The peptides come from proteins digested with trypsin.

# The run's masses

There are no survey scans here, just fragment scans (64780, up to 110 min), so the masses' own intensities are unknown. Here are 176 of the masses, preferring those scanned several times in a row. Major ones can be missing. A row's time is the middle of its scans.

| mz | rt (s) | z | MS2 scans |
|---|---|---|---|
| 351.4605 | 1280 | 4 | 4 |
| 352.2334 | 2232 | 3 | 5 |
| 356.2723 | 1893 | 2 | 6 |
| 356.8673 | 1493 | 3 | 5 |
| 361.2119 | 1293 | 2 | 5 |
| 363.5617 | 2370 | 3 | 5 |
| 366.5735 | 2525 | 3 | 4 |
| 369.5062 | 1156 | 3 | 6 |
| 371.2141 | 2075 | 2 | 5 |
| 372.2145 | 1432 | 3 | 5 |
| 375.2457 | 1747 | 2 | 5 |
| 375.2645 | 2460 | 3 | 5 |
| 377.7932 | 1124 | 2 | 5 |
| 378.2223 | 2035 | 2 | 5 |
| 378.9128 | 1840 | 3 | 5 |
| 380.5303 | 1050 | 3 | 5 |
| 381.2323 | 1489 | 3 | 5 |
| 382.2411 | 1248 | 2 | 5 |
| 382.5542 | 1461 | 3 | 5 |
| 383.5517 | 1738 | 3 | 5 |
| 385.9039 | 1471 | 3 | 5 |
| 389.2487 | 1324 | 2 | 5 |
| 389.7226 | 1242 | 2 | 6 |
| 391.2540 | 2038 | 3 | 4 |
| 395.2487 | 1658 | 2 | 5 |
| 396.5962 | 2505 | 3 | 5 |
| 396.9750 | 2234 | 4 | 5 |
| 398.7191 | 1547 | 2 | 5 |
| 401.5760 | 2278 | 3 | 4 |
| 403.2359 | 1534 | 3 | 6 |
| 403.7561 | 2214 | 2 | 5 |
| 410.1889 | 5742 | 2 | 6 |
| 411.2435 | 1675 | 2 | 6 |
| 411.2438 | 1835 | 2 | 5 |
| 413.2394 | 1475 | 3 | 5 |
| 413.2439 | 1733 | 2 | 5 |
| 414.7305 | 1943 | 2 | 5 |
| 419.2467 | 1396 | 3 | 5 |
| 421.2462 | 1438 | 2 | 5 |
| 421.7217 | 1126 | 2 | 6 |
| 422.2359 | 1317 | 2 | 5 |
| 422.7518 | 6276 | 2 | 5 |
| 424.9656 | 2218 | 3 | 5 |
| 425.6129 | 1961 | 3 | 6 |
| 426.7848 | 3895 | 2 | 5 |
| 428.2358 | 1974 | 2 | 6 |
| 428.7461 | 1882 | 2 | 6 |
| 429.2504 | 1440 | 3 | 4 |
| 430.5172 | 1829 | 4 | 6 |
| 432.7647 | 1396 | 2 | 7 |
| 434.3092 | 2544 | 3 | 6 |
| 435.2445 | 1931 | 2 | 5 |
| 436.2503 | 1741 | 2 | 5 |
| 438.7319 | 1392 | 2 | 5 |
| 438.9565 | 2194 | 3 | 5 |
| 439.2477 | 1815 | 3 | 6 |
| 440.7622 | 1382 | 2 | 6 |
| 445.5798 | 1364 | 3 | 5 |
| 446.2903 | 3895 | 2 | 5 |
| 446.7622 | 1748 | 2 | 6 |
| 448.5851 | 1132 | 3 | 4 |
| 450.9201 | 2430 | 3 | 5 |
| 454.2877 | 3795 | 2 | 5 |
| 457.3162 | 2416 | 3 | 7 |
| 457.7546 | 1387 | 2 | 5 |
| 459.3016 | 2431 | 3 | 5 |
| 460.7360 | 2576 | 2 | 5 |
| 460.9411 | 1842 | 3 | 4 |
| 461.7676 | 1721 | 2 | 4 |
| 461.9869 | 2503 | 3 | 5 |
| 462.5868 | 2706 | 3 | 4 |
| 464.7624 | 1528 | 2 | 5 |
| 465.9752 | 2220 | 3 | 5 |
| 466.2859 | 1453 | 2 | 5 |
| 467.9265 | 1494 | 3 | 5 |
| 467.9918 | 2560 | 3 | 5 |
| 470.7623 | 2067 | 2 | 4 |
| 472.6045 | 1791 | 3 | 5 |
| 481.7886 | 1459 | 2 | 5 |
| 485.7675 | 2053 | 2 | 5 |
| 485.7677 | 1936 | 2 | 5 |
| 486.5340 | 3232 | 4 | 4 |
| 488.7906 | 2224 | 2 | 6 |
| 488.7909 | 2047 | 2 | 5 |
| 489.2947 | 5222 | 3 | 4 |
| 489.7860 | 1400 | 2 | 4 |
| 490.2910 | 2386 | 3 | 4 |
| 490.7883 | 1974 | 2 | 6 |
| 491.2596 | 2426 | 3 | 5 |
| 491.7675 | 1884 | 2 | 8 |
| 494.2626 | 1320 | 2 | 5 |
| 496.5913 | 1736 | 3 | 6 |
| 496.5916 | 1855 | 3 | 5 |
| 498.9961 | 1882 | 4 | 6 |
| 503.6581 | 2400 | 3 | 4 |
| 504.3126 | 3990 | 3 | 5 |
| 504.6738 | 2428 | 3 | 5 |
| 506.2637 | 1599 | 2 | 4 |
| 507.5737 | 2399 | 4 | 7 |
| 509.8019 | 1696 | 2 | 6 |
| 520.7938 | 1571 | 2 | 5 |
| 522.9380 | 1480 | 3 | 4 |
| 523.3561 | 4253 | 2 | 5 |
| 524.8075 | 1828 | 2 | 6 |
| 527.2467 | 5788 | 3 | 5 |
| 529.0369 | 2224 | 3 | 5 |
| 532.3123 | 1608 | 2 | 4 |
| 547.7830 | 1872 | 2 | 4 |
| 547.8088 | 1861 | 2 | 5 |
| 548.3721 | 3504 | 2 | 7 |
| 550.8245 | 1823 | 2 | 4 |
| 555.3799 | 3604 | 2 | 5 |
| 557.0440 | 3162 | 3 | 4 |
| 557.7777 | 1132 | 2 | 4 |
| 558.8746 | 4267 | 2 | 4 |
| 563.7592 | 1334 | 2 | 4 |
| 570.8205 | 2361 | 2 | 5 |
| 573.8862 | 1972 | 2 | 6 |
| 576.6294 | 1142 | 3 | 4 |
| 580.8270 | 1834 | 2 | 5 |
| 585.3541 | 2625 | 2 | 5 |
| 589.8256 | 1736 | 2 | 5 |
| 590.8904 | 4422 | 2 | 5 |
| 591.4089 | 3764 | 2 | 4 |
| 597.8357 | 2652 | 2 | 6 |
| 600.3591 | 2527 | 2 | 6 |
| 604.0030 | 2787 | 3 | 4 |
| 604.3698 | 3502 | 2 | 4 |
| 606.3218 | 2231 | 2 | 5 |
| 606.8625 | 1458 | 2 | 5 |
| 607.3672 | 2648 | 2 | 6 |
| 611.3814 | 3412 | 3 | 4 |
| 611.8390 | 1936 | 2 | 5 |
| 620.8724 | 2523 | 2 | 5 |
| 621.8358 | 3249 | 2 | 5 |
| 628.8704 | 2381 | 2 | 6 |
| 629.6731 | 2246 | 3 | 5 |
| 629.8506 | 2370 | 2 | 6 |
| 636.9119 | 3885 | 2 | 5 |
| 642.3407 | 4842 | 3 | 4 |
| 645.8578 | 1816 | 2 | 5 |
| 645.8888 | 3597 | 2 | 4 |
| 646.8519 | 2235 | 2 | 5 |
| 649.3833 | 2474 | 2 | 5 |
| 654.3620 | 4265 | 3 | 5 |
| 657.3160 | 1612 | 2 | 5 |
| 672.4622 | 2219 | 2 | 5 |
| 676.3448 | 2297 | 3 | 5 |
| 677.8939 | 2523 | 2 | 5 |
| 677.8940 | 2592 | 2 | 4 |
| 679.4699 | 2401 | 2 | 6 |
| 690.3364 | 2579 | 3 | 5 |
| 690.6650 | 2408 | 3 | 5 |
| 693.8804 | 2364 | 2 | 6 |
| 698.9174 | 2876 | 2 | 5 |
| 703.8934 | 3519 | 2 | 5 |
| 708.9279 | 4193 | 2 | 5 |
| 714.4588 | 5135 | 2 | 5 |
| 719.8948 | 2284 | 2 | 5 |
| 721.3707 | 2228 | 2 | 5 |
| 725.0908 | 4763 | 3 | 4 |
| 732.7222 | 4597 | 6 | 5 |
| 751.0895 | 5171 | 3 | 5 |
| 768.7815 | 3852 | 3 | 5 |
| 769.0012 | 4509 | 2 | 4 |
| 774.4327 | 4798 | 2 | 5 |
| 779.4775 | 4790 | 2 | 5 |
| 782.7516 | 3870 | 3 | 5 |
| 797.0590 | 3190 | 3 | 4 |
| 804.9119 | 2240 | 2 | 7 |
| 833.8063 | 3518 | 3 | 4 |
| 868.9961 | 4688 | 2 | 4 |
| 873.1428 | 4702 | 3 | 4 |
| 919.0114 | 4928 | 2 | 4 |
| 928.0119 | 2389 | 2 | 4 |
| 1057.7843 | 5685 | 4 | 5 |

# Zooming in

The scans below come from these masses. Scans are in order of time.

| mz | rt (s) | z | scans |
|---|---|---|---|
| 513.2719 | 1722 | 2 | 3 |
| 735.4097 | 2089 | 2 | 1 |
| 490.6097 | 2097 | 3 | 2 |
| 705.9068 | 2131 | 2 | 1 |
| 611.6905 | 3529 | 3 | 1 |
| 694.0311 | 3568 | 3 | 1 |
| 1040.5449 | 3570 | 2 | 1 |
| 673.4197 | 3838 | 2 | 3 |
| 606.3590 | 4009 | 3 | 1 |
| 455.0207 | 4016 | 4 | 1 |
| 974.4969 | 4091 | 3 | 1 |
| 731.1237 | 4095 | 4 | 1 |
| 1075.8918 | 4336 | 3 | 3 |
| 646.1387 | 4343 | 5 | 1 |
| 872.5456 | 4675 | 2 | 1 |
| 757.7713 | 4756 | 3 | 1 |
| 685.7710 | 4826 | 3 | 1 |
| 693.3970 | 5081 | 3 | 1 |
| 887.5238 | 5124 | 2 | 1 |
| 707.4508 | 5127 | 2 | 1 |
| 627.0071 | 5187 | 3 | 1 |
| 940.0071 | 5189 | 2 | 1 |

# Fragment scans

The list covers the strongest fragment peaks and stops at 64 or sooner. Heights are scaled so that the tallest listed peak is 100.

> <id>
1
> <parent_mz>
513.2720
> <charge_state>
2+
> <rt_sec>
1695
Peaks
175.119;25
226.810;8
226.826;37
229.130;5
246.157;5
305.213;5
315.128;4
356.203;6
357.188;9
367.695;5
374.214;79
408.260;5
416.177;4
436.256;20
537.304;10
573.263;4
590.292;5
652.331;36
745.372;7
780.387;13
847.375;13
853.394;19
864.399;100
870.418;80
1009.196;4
Suggested sequence: [+304.2071]-MTDGAAR (confident)
Matched peaks:
175.119 → y1
246.157 → y2
374.214 → y4
590.292 → y6
436.256 → b1
537.304 → b2
652.331 → b3
780.387 → b5
229.130 → y2-NH3
356.203 → y4-H2O
357.188 → y4-NH3
573.263 → y6-NH3
408.260 → a1
315.128 → internal DGAA
305.213 → whole tag

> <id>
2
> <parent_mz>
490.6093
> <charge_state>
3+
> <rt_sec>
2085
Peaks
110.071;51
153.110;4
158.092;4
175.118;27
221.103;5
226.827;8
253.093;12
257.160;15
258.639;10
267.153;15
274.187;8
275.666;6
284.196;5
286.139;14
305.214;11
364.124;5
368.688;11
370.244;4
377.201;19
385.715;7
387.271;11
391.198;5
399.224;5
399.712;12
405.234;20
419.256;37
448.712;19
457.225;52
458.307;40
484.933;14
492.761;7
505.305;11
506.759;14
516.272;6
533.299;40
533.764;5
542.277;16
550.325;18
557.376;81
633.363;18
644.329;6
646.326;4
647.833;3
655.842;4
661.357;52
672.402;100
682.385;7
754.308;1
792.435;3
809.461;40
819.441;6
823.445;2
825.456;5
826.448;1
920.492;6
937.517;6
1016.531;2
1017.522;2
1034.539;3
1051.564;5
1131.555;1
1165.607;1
Suggested sequence: [+304.2071]-NNQHDVAIVR (confident)
Matched peaks:
175.118 → y1
274.187 → y2
387.271 → y3
458.307 → y4
557.376 → y5
672.402 → y6
809.461 → y7
405.234 → y7++
937.517 → y8
1051.564 → y9
419.256 → b1
533.299 → b2
661.357 → b3
399.712 → b4++
457.225 → b5++
506.759 → b6++
542.277 → b7++
158.092 → y1-NH3
257.160 → y2-NH3
370.244 → y3-NH3
792.435 → y7-NH3
920.492 → y8-NH3
1034.539 → y9-NH3
516.272 → b2-NH3
644.329 → b3-NH3
391.198 → b4-NH3++
448.712 → b5-NH3++
533.764 → b7-NH3++
505.305 → a2
633.363 → a3
484.933 → parent-NH3+++
253.093 → internal HD
284.196 → internal VAI
286.139 → internal DVA
399.224 → internal DVAI
110.071 → H immonium
305.214 → whole tag

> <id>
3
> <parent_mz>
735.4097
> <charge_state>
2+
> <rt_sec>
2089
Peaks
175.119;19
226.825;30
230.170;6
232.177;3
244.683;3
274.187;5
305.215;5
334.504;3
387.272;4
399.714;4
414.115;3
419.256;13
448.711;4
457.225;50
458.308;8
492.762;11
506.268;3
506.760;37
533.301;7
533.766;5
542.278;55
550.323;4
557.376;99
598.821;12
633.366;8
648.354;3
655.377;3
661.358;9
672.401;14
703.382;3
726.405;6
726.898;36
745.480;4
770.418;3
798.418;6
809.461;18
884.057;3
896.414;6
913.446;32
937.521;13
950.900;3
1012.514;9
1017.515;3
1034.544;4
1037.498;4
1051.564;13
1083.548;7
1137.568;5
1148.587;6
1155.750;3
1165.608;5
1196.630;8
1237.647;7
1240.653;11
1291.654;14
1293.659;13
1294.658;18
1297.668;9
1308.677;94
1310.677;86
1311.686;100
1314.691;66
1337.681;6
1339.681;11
The same neutral mass as scan 2, in a different charge state and at about the same time. Shared peaks include that scan's y2, y3, y4, y5, y6, y7, y8 and y9.
Suggested sequence: [+304.2071]-NNQHDVAIVR (confident)
Matched peaks:
175.119 → y1
274.187 → y2
387.272 → y3
458.308 → y4
557.376 → y5
672.401 → y6
809.461 → y7
937.521 → y8
1051.564 → y9
419.256 → b1
533.301 → b2
661.358 → b3
798.418 → b4
913.446 → b5
457.225 → b5++
1012.514 → b6
506.760 → b6++
1083.548 → b7
542.278 → b7++
1196.630 → b8
598.821 → b8++
648.354 → b9++
655.377 → y6-NH3
1034.544 → y9-NH3
896.414 → b5-NH3
448.711 → b5-NH3++
533.766 → b7-NH3++
633.366 → a3
770.418 → a4
726.405 → parent-H2O++
726.898 → parent-NH3++
305.215 → whole tag

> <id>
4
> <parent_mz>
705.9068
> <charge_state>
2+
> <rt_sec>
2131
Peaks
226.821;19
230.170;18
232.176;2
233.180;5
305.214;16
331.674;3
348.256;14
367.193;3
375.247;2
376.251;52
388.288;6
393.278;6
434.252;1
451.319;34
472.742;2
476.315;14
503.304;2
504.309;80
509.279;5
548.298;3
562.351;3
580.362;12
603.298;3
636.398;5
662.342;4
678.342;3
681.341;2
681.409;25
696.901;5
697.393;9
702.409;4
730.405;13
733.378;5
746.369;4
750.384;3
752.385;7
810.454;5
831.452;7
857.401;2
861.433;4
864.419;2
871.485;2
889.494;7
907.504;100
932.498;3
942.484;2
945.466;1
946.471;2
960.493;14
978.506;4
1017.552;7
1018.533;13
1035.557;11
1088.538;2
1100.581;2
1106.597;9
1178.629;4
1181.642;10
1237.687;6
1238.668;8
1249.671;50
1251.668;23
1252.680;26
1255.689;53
Suggested sequence: [+304.2071]-AQPETEK[+304.2071] (confident)
Matched peaks:
451.319 → y1
580.362 → y2
681.409 → y3
810.454 → y4
907.504 → y5
1035.557 → y6
376.251 → b1
504.309 → b2
730.405 → b4
831.452 → b5
960.493 → b6
562.351 → y2-H2O
889.494 → y5-H2O
1017.552 → y6-H2O
1018.533 → y6-NH3
509.279 → y6-H2O++
942.484 → b6-H2O
348.256 → a1
476.315 → a2
702.409 → a4
932.498 → a6
696.901 → parent-H2O++
697.393 → parent-NH3++
305.214 → whole tag

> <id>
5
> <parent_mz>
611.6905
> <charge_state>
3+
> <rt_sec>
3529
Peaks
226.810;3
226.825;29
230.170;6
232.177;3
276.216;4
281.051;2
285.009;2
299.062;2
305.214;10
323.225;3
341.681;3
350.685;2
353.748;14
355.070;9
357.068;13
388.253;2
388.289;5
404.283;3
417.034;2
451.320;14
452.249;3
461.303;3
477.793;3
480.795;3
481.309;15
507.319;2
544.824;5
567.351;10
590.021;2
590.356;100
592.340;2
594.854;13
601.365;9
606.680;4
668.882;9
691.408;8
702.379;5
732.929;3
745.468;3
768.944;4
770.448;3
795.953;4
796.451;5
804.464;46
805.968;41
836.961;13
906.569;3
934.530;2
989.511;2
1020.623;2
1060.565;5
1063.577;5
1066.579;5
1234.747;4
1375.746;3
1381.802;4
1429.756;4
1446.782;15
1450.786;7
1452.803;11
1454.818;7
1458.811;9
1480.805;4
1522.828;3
Suggested sequence: [+304.2071]-M[+15.9949]FTINAEVRK[+304.2071] (fairly confident)
Matched peaks:
451.320 → y1
353.748 → y3++
906.569 → y5
567.351 → y7++
1234.747 → y8
1381.802 → y9
691.408 → y9++
452.249 → b1
934.530 → b6-CH4SO
1063.577 → b7-CH4SO
590.356 → parent-CH4SO+++
305.214 → whole tag

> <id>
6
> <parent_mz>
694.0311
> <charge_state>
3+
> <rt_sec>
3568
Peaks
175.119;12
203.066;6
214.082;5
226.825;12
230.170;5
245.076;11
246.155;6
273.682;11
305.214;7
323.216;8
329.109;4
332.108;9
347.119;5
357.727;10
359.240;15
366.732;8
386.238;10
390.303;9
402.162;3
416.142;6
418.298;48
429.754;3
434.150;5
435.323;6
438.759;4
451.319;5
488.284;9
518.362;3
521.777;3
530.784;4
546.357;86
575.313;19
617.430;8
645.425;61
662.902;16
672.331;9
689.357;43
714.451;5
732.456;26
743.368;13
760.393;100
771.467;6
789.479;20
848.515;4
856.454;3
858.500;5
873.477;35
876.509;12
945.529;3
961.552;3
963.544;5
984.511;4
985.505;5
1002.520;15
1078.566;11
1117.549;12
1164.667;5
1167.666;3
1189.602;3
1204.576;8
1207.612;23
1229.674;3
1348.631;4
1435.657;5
Suggested sequence: [+304.2071]-IQVSGSSDEIANSELAR (leaning) or [+304.2071]-IQVSGSSDEIANSEIAR (doubtful)
Leucine and isoleucine cannot be told apart here.
Matched peaks for the first candidate:
175.119 → y1
246.155 → y2
359.240 → y3
488.284 → y4
575.313 → y5
689.357 → y6
760.393 → y7
873.477 → y8
1002.520 → y9
1117.549 → y10
1204.576 → y11
1348.631 → y13
1435.657 → y14
418.298 → b1
546.357 → b2
645.425 → b3
732.456 → b4
789.479 → b5
876.509 → b6
963.544 → b7
1078.566 → b8
1207.612 → b9
672.331 → y6-NH3
743.368 → y7-NH3
856.454 → y8-NH3
984.511 → y9-H2O
714.451 → b4-H2O
771.467 → b5-H2O
858.500 → b6-H2O
945.529 → b7-H2O
1189.602 → b9-H2O
390.303 → a1
518.362 → a2
617.430 → a3
848.515 → a6
203.066 → internal SD
245.076 → internal DE
332.108 → internal SDE
347.119 → internal GSSD
402.162 → internal ANSE
305.214 → whole tag

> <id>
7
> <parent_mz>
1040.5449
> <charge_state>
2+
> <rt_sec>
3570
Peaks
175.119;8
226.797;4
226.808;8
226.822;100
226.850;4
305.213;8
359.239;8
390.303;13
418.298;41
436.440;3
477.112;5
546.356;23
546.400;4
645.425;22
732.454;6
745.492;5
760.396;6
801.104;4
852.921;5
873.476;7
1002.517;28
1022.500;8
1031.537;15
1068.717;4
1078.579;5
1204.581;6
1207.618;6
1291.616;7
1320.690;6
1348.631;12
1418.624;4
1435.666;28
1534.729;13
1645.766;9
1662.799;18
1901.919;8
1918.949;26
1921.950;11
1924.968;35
Suggested sequence: [+304.2071]-IQVSGSSDEIANSELAR (leaning) or [+304.2071]-IQVSGSSDEIANSEIAR (doubtful)
Leucine and isoleucine cannot be told apart here.
Matched peaks for the first candidate:
175.119 → y1
359.239 → y3
760.396 → y7
873.476 → y8
1002.517 → y9
1204.581 → y11
1291.616 → y12
1348.631 → y13
1435.666 → y14
1534.729 → y15
1662.799 → y16
418.298 → b1
546.356 → b2
645.425 → b3
732.454 → b4
1078.579 → b8
1207.618 → b9
1320.690 → b10
1418.624 → y14-NH3
1645.766 → y16-NH3
390.303 → a1
1031.537 → parent-H2O++
305.213 → whole tag

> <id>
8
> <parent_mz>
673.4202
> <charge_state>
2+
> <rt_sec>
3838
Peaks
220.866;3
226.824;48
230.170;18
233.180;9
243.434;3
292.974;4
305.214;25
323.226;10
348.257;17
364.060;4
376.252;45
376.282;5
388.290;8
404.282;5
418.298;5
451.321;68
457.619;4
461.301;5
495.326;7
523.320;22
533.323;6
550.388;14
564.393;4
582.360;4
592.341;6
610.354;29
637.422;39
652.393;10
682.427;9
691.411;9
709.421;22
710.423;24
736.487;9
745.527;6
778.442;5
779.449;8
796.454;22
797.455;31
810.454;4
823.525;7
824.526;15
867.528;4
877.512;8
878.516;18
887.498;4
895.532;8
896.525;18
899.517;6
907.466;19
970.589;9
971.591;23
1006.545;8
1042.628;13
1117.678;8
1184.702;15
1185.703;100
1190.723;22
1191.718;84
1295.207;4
Suggested sequence: [+304.2071]-AFSVSVK[+304.2071] (confident)
Matched peaks:
451.321 → y1
550.388 → y2
637.422 → y3
736.487 → y4
823.525 → y5
970.589 → y6
376.252 → b1
523.320 → b2
610.354 → b3
709.421 → b4
796.454 → b5
592.341 → b3-H2O
691.411 → b4-H2O
778.442 → b5-H2O
877.512 → b6-H2O
348.257 → a1
495.326 → a2
582.360 → a3
305.214 → whole tag

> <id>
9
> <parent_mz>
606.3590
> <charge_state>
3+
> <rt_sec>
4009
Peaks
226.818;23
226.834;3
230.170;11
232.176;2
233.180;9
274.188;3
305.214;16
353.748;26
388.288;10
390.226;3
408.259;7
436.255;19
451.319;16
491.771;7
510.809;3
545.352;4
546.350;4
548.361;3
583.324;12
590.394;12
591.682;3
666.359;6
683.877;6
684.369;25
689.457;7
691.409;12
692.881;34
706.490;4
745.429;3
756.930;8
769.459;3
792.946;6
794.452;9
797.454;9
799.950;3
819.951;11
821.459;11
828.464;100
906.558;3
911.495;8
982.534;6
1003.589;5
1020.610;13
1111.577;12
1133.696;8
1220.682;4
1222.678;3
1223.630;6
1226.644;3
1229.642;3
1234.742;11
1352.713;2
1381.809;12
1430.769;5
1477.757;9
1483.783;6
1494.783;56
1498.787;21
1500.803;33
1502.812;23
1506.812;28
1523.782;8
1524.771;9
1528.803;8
Against scan 5, this peptide measures about 15.99 Da lighter. Shared peaks include scan 5's y1, y3++, y8, y9 and y9++. Moved by the same mass: scan 5's b1 to 436.255.
Suggested sequence: [+304.2071]-MFTINAEVRK[+304.2071] (confident)
Matched peaks:
451.319 → y1
706.490 → y3
353.748 → y3++
1020.610 → y6
510.809 → y6++
1133.696 → y7
1234.742 → y8
1381.809 → y9
691.409 → y9++
436.255 → b1
583.324 → b2
684.369 → b3
797.454 → b4
911.495 → b5
982.534 → b6
1111.577 → b7
683.877 → b9++
590.394 → y2-NH3
689.457 → y3-NH3
1003.589 → y6-NH3
666.359 → b3-H2O
408.259 → a1
769.459 → a4
305.214 → whole tag

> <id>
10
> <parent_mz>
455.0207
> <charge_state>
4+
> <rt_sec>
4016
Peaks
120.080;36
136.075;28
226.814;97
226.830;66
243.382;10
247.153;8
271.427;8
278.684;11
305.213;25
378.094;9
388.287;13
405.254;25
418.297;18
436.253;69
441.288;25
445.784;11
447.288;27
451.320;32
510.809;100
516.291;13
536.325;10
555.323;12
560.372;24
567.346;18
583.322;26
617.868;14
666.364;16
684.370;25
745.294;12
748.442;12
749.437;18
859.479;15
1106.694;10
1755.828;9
The same neutral mass as scan 9, in a different charge state and at about the same time. Recurring here: that scan's b1, b2, b3, y1 and y6++.
Suggested sequence: [+304.2071]-MFTINAEVRK[+304.2071] (confident)
Matched peaks:
451.320 → y1
510.809 → y6++
567.346 → y7++
617.868 → y8++
436.253 → b1
583.322 → b2
684.370 → b3
666.364 → b3-H2O
555.323 → a2
120.080 → F immonium
305.213 → whole tag

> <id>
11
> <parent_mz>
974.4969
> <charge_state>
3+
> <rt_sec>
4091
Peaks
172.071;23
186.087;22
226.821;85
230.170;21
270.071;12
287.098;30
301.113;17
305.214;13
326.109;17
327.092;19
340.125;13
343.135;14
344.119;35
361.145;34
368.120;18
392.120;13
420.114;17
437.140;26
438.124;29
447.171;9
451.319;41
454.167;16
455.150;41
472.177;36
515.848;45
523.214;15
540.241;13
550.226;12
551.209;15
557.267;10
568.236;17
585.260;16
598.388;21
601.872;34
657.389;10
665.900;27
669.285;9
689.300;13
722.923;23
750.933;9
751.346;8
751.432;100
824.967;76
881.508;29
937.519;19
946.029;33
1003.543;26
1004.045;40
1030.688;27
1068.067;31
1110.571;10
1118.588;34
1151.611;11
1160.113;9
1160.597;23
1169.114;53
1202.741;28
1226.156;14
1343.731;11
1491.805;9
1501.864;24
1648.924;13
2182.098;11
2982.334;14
Suggested sequence: NGDGQITTEDELFGNQGDK[+304.2071]FK[+304.2071] (confident)
Matched peaks:
451.319 → y1
598.388 → y2
1030.688 → y3
515.848 → y3++
1202.741 → y5
601.872 → y5++
665.900 → y6++
722.923 → y7++
1501.864 → y8
751.432 → y8++
1648.924 → y9
824.967 → y9++
881.508 → y10++
946.029 → y11++
1003.543 → y12++
1068.067 → y13++
1118.588 → y14++
1169.114 → y15++
172.071 → b2
287.098 → b3
344.119 → b4
472.177 → b5
585.260 → b6
657.389 → y6-NH3++
937.519 → y11-NH3++
1160.113 → y15-H2O++
1160.597 → y15-NH3++
270.071 → b3-NH3
326.109 → b4-H2O
327.092 → b4-NH3
454.167 → b5-H2O
455.150 → b5-NH3
568.236 → b6-NH3
669.285 → b7-NH3
557.267 → a6
186.087 → internal GQ
301.113 → internal DGQ
447.171 → internal TTED
305.214 → whole tag
1004.045 → y12++ iso1

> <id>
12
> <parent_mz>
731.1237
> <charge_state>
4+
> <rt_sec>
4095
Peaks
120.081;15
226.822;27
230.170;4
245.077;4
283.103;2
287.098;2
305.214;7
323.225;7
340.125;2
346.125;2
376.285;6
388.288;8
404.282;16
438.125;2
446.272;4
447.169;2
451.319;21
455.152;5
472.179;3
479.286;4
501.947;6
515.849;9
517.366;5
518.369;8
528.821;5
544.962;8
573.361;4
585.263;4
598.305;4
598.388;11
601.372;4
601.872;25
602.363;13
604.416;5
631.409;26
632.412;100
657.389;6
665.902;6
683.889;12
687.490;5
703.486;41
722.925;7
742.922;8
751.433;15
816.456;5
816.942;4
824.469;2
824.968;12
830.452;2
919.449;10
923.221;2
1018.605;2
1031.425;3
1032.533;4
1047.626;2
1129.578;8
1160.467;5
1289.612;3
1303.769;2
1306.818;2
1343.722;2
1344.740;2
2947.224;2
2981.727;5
Same neutral mass as scan 11, at another charge and at about the same time. Shared peaks include scan 11's y1, y2, y3++, y5++, y6++, y7++, y8++ and y9++.
Suggested sequence: NGDGQITTEDELFGNQGDK[+304.2071]FK[+304.2071] (confident)
Matched peaks:
451.319 → y1
598.388 → y2
515.849 → y3++
573.361 → y4++
601.872 → y5++
665.902 → y6++
722.925 → y7++
751.433 → y8++
824.968 → y9++
287.098 → b3
472.179 → b5
585.263 → b6
1031.425 → b10
1160.467 → b11
657.389 → y6-NH3++
742.922 → y8-NH3++
816.456 → y9-NH3++
455.152 → b5-NH3
346.125 → internal TED
447.169 → internal TTED
120.081 → F immonium
305.214 → whole tag

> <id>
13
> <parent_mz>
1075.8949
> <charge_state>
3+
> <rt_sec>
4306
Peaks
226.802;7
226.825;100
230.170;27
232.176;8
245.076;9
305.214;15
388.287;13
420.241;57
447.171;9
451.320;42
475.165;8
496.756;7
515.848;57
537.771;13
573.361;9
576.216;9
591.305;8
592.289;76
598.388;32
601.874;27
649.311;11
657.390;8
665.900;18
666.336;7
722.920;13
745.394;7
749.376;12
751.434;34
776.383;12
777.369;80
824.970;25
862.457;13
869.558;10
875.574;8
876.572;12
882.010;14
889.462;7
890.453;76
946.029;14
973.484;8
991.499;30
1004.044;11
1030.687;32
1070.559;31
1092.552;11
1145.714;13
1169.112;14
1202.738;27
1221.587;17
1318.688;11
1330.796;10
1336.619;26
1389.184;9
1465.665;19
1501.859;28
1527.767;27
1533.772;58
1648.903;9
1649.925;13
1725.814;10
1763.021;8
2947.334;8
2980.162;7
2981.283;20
Relative to scan 11, the neutral mass is about 304.19 Da heavier. The peaks in common include that scan's y5++, y6++, y7++, y8, y8++, y9++, y11++ and y15++. Shifted by that mass: that scan's b3 to 591.305, b5 to 776.383, b6 to 889.462.
Suggested sequence: [+304.2071]-NGDGQITTEDELFGNQGDK[+304.2071]FK[+304.2071] (confident)
Matched peaks:
451.320 → y1
598.388 → y2
1030.687 → y3
515.848 → y3++
1145.714 → y4
573.361 → y4++
1202.738 → y5
601.874 → y5++
1330.796 → y6
665.900 → y6++
722.920 → y7++
1501.859 → y8
751.434 → y8++
824.970 → y9++
946.029 → y11++
1169.112 → y15++
591.305 → b3
776.383 → b5
889.462 → b6
657.390 → y6-NH3++
973.484 → b7-NH3
447.171 → internal TTED
475.165 → internal TEDE
305.214 → whole tag

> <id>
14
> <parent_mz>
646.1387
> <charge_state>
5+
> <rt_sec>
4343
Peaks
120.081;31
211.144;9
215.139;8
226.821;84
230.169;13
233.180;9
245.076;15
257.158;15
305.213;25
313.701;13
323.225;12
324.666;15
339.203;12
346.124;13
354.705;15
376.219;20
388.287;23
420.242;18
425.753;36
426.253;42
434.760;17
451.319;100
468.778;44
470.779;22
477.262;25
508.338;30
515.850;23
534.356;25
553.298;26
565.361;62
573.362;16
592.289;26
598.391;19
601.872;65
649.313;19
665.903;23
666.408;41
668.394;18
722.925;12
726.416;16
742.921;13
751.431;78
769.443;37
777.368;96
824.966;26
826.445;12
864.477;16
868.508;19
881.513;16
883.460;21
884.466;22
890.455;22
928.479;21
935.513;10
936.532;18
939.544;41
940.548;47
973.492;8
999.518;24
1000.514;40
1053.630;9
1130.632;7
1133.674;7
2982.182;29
Compared with scan 13, this peptide measures about 0.99 Da heavier. Shared peaks include scan 13's y2, y3++, y4++, y5++, y6++, y7++, y8++ and y9++. Moved by the same mass: scan 13's b3 to 592.289, b5 to 777.368, b6 to 890.455.
Suggested sequence: [+304.2071]-N[+0.9840]GDGQITTEDELFGNQGDK[+304.2071]FK[+304.2071] (confident)
Matched peaks:
451.319 → y1
598.391 → y2
515.850 → y3++
573.362 → y4++
601.872 → y5++
665.903 → y6++
722.925 → y7++
751.431 → y8++
824.966 → y9++
881.513 → y10++
420.242 → b1
477.262 → b2
592.289 → b3
649.313 → b4
777.368 → b5
890.455 → b6
742.921 → y8-NH3++
973.492 → b7-H2O
346.124 → internal TED
120.081 → F immonium
305.213 → whole tag

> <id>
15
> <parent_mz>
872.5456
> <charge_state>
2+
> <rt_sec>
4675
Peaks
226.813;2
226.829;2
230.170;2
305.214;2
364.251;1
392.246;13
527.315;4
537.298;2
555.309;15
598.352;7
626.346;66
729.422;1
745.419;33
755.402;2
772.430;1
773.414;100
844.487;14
Suggested sequence: [+304.2071]-YVVGSSLVLAK[+304.2071] (tentative)
Matched peaks:
305.214 → whole tag

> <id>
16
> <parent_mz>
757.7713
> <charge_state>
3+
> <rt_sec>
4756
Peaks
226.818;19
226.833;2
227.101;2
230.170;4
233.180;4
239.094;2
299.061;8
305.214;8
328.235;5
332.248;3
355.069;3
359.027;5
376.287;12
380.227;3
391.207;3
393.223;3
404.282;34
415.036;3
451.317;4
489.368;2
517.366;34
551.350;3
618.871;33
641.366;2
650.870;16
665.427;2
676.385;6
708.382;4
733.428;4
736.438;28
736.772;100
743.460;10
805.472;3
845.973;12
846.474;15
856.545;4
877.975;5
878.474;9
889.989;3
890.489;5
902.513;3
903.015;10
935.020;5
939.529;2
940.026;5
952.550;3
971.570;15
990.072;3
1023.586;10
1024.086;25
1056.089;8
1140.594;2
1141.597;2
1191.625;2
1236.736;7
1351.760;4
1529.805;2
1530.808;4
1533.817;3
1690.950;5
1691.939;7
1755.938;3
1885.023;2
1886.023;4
Suggested sequence: [+304.2071]-VLPELN[+0.9840]GK[+304.2071]LTGM[+15.9949]AFR (leaning)
Matched peaks:
393.223 → y3
650.870 → y9++
708.382 → y10++
877.975 → y13++
404.282 → b1
517.366 → b2
743.460 → b4
856.545 → b5
971.570 → b6
1236.736 → y9-CH4SO
618.871 → y9-CH4SO++
1351.760 → y10-CH4SO
676.385 → y10-CH4SO++
1690.950 → y13-CH4SO
845.973 → y13-CH4SO++
376.287 → a1
489.368 → a2
736.438 → parent-CH4SO+++
305.214 → whole tag
846.474 → y13-CH4SO++ iso1
878.474 → y13++ iso1

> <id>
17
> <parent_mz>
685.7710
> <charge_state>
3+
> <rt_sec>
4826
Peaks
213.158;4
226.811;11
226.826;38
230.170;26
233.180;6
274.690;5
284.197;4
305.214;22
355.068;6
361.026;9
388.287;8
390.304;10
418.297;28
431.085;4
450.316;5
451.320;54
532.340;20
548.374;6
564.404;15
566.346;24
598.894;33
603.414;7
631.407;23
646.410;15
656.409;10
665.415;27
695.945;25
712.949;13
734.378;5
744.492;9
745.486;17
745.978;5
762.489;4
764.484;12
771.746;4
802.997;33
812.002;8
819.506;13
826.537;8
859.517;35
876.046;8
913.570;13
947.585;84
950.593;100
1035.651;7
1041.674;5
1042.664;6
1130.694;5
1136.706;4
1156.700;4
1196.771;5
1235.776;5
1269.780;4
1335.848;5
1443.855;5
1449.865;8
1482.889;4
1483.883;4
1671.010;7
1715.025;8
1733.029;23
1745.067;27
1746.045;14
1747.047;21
Suggested sequence: [+304.2071]-LNVLDK[+304.2071]VVDK[+304.2071] (confident)
Matched peaks:
451.320 → y1
566.346 → y2
665.415 → y3
764.484 → y4
1196.771 → y5
598.894 → y5++
656.409 → y6++
712.949 → y7++
762.489 → y8++
819.506 → y9++
418.297 → b1
532.340 → b2
631.407 → b3
744.492 → b4
859.517 → b5
646.410 → b6++
695.945 → b7++
745.486 → b8++
802.997 → b9++
390.304 → a1
603.414 → a3
213.158 → internal VL
305.214 → whole tag

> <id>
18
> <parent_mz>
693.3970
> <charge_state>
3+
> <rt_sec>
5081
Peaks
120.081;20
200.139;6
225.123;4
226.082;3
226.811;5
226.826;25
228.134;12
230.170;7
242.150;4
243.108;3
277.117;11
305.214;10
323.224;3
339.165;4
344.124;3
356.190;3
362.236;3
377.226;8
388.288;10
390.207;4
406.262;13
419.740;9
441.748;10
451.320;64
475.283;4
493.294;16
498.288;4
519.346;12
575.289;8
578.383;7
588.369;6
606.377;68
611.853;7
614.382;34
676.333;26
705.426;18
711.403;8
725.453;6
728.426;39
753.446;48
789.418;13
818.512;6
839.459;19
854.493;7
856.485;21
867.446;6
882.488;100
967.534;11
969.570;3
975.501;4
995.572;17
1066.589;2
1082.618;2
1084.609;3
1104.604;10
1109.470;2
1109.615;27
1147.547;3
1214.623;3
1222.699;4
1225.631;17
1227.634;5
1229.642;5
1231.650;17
Suggested sequence: [+304.2071]-TSLFELNIQNYK[+304.2071] (confident)
Matched peaks:
451.320 → y1
614.382 → y2
728.426 → y3
856.485 → y4
969.570 → y5
406.262 → b1
493.294 → b2
606.377 → b3
753.446 → b4
882.488 → b5
995.572 → b6
1109.615 → b7
1222.699 → b8
711.403 → y3-NH3
839.459 → y4-NH3
1066.589 → y6-NH3
475.283 → b2-H2O
588.369 → b3-H2O
578.383 → a3
725.453 → a4
854.493 → a5
200.139 → internal LN-CO
228.134 → internal LN
242.150 → internal IQ
243.108 → internal QN
277.117 → internal FE
356.190 → internal NIQ
120.081 → F immonium
305.214 → whole tag
Probably mixed in: [+304.2071]-TLWINGDWITGQGASR, 3+, precursor 693.70. Ions: y4 390.207, b2 519.346, y6 575.289, y7 676.333, b3 705.426, y8 789.418, b4 818.512, y9 975.501, b7 1104.604, y11 1147.547

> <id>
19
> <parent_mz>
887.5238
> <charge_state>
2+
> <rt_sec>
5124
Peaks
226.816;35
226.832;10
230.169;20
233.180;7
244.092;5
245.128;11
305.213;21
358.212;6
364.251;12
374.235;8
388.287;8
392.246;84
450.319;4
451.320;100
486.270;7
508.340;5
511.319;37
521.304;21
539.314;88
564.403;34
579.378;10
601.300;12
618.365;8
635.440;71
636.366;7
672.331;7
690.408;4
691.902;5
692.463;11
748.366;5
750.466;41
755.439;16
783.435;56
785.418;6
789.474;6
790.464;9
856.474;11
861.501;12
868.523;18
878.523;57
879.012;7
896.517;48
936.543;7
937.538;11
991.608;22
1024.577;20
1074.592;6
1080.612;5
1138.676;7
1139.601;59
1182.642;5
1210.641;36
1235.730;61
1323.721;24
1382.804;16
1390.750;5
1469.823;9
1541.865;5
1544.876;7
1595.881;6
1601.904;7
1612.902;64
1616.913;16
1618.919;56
Suggested sequence: [+304.2071]-SFPFIQDAIK[+304.2071] (confident)
Matched peaks:
451.320 → y1
564.403 → y2
635.440 → y3
750.466 → y4
878.523 → y5
991.608 → y6
1138.676 → y7
1235.730 → y8
618.365 → y8++
1382.804 → y9
691.902 → y9++
392.246 → b1
539.314 → b2
636.366 → b3
783.435 → b4
896.517 → b5
1024.577 → b6
1139.601 → b7
1210.641 → b8
1323.721 → b9
861.501 → y5-NH3
521.304 → b2-H2O
364.251 → a1
511.319 → a2
755.439 → a4
868.523 → a5
1182.642 → a8
879.012 → parent-NH3++
244.092 → internal QD
245.128 → internal FP
358.212 → internal PFI
486.270 → internal PFIQ
601.300 → internal PFIQD
672.331 → internal PFIQDA
305.213 → whole tag

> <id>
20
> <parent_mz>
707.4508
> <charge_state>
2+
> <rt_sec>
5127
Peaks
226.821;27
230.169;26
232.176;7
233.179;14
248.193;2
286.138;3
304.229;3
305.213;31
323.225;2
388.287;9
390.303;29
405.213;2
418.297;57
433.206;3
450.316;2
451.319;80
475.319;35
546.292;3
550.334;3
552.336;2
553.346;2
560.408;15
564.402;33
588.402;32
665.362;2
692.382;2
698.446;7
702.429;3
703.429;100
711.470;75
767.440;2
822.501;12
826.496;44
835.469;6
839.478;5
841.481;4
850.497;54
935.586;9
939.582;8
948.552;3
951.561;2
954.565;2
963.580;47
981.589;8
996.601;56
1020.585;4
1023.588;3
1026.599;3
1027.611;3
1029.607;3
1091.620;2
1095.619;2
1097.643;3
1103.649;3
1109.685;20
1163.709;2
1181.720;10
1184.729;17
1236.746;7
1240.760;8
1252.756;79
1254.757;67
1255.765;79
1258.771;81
Suggested sequence: [+304.2071]-LGIDFLK[+304.2071] (tentative) or [+304.2071]-LGLDFLK[+304.2071] (doubtful) or [+304.2071]-LGLDFIK[+304.2071] (doubtful)
Leucine and isoleucine cannot be told apart here.
Matched peaks for the first candidate:
451.319 → y1
564.402 → y2
711.470 → y3
826.496 → y4
939.582 → y5
996.601 → y6
418.297 → b1
475.319 → b2
588.402 → b3
703.429 → b4
850.497 → b5
963.580 → b6
390.303 → a1
560.408 → a3
822.501 → a5
935.586 → a6
698.446 → parent-H2O++
286.138 → internal GID
433.206 → internal GIDF
305.213 → whole tag

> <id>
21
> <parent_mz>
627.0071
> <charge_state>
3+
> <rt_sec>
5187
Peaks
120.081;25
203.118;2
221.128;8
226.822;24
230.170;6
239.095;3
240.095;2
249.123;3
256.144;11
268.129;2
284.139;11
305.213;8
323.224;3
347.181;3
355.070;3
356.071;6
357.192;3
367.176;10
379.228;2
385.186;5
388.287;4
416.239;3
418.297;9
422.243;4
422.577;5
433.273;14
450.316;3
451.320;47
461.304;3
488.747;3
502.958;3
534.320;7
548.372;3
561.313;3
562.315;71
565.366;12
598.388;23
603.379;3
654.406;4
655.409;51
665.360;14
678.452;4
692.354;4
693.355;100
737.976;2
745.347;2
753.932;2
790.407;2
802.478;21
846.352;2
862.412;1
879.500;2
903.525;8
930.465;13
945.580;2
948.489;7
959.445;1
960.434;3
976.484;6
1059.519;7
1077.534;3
Suggested sequence: [+304.2071]-QEMPWTFGFK[+304.2071] (confident)
Matched peaks:
451.320 → y1
598.388 → y2
655.409 → y3
802.478 → y4
903.525 → y5
433.273 → b1
562.315 → b2
693.355 → b3
790.407 → b4
976.484 → b5
1077.534 → b6
1059.519 → b6-H2O
534.320 → a2
665.360 → a3
948.489 → a5
221.128 → internal TF-CO
249.123 → internal TF
256.144 → internal PW-CO
284.139 → internal PW
367.176 → internal PWT-H2O
385.186 → internal PWT
120.081 → F immonium
305.213 → whole tag

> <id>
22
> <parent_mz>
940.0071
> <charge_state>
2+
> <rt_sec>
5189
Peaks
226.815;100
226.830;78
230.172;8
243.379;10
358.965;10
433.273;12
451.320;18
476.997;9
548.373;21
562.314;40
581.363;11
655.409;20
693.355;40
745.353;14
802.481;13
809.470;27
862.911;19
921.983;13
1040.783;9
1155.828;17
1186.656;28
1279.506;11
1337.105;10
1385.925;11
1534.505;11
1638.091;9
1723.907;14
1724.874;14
The same neutral mass as scan 21, at another charge and at about the same time. Shared peaks include scan 21's b1, b2, b3, y1, y3 and y4.
Suggested sequence: [+304.2071]-QEMPWTFGFK[+304.2071] (confident)
Matched peaks:
451.320 → y1
655.409 → y3
802.481 → y4
1186.656 → y7
433.273 → b1
562.314 → b2
693.355 → b3
581.363 → y2-NH3

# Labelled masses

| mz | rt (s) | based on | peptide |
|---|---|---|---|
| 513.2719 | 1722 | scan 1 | [+304.2071]-MTDGAAR |
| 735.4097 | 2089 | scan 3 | [+304.2071]-NNQHDVAIVR |
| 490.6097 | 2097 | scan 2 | [+304.2071]-NNQHDVAIVR |
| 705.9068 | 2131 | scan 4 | [+304.2071]-AQPETEK[+304.2071] |
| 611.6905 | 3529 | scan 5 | [+304.2071]-M[+15.9949]FTINAEVRK[+304.2071] |
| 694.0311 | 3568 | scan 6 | [+304.2071]-IQVSGSSDEIANSELAR (I or L uncertain) |
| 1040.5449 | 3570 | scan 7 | [+304.2071]-IQVSGSSDEIANSELAR (I or L uncertain) |
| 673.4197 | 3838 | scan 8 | [+304.2071]-AFSVSVK[+304.2071] |
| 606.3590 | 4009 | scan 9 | [+304.2071]-MFTINAEVRK[+304.2071] |
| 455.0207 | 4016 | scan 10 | [+304.2071]-MFTINAEVRK[+304.2071] |
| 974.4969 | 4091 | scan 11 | NGDGQITTEDELFGNQGDK[+304.2071]FK[+304.2071] |
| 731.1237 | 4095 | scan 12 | NGDGQITTEDELFGNQGDK[+304.2071]FK[+304.2071] |
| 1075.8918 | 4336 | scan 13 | [+304.2071]-NGDGQITTEDELFGNQGDK[+304.2071]FK[+304.2071] |
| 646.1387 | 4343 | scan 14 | [+304.2071]-N[+0.9840]GDGQITTEDELFGNQGDK[+304.2071]FK[+304.2071] |
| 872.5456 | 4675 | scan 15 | [+304.2071]-YVVGSSLVLAK[+304.2071] (uncertain) |
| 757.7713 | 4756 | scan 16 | [+304.2071]-VLPELN[+0.9840]GK[+304.2071]LTGM[+15.9949]AFR (uncertain) |
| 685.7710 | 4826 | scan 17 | [+304.2071]-LNVLDK[+304.2071]VVDK[+304.2071] |
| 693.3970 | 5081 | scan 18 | [+304.2071]-TSLFELNIQNYK[+304.2071] |
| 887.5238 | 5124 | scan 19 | [+304.2071]-SFPFIQDAIK[+304.2071] |
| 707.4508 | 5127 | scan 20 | [+304.2071]-LGIDFLK[+304.2071] (I or L uncertain) |
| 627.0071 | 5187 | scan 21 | [+304.2071]-QEMPWTFGFK[+304.2071] |
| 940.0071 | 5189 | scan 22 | [+304.2071]-QEMPWTFGFK[+304.2071] |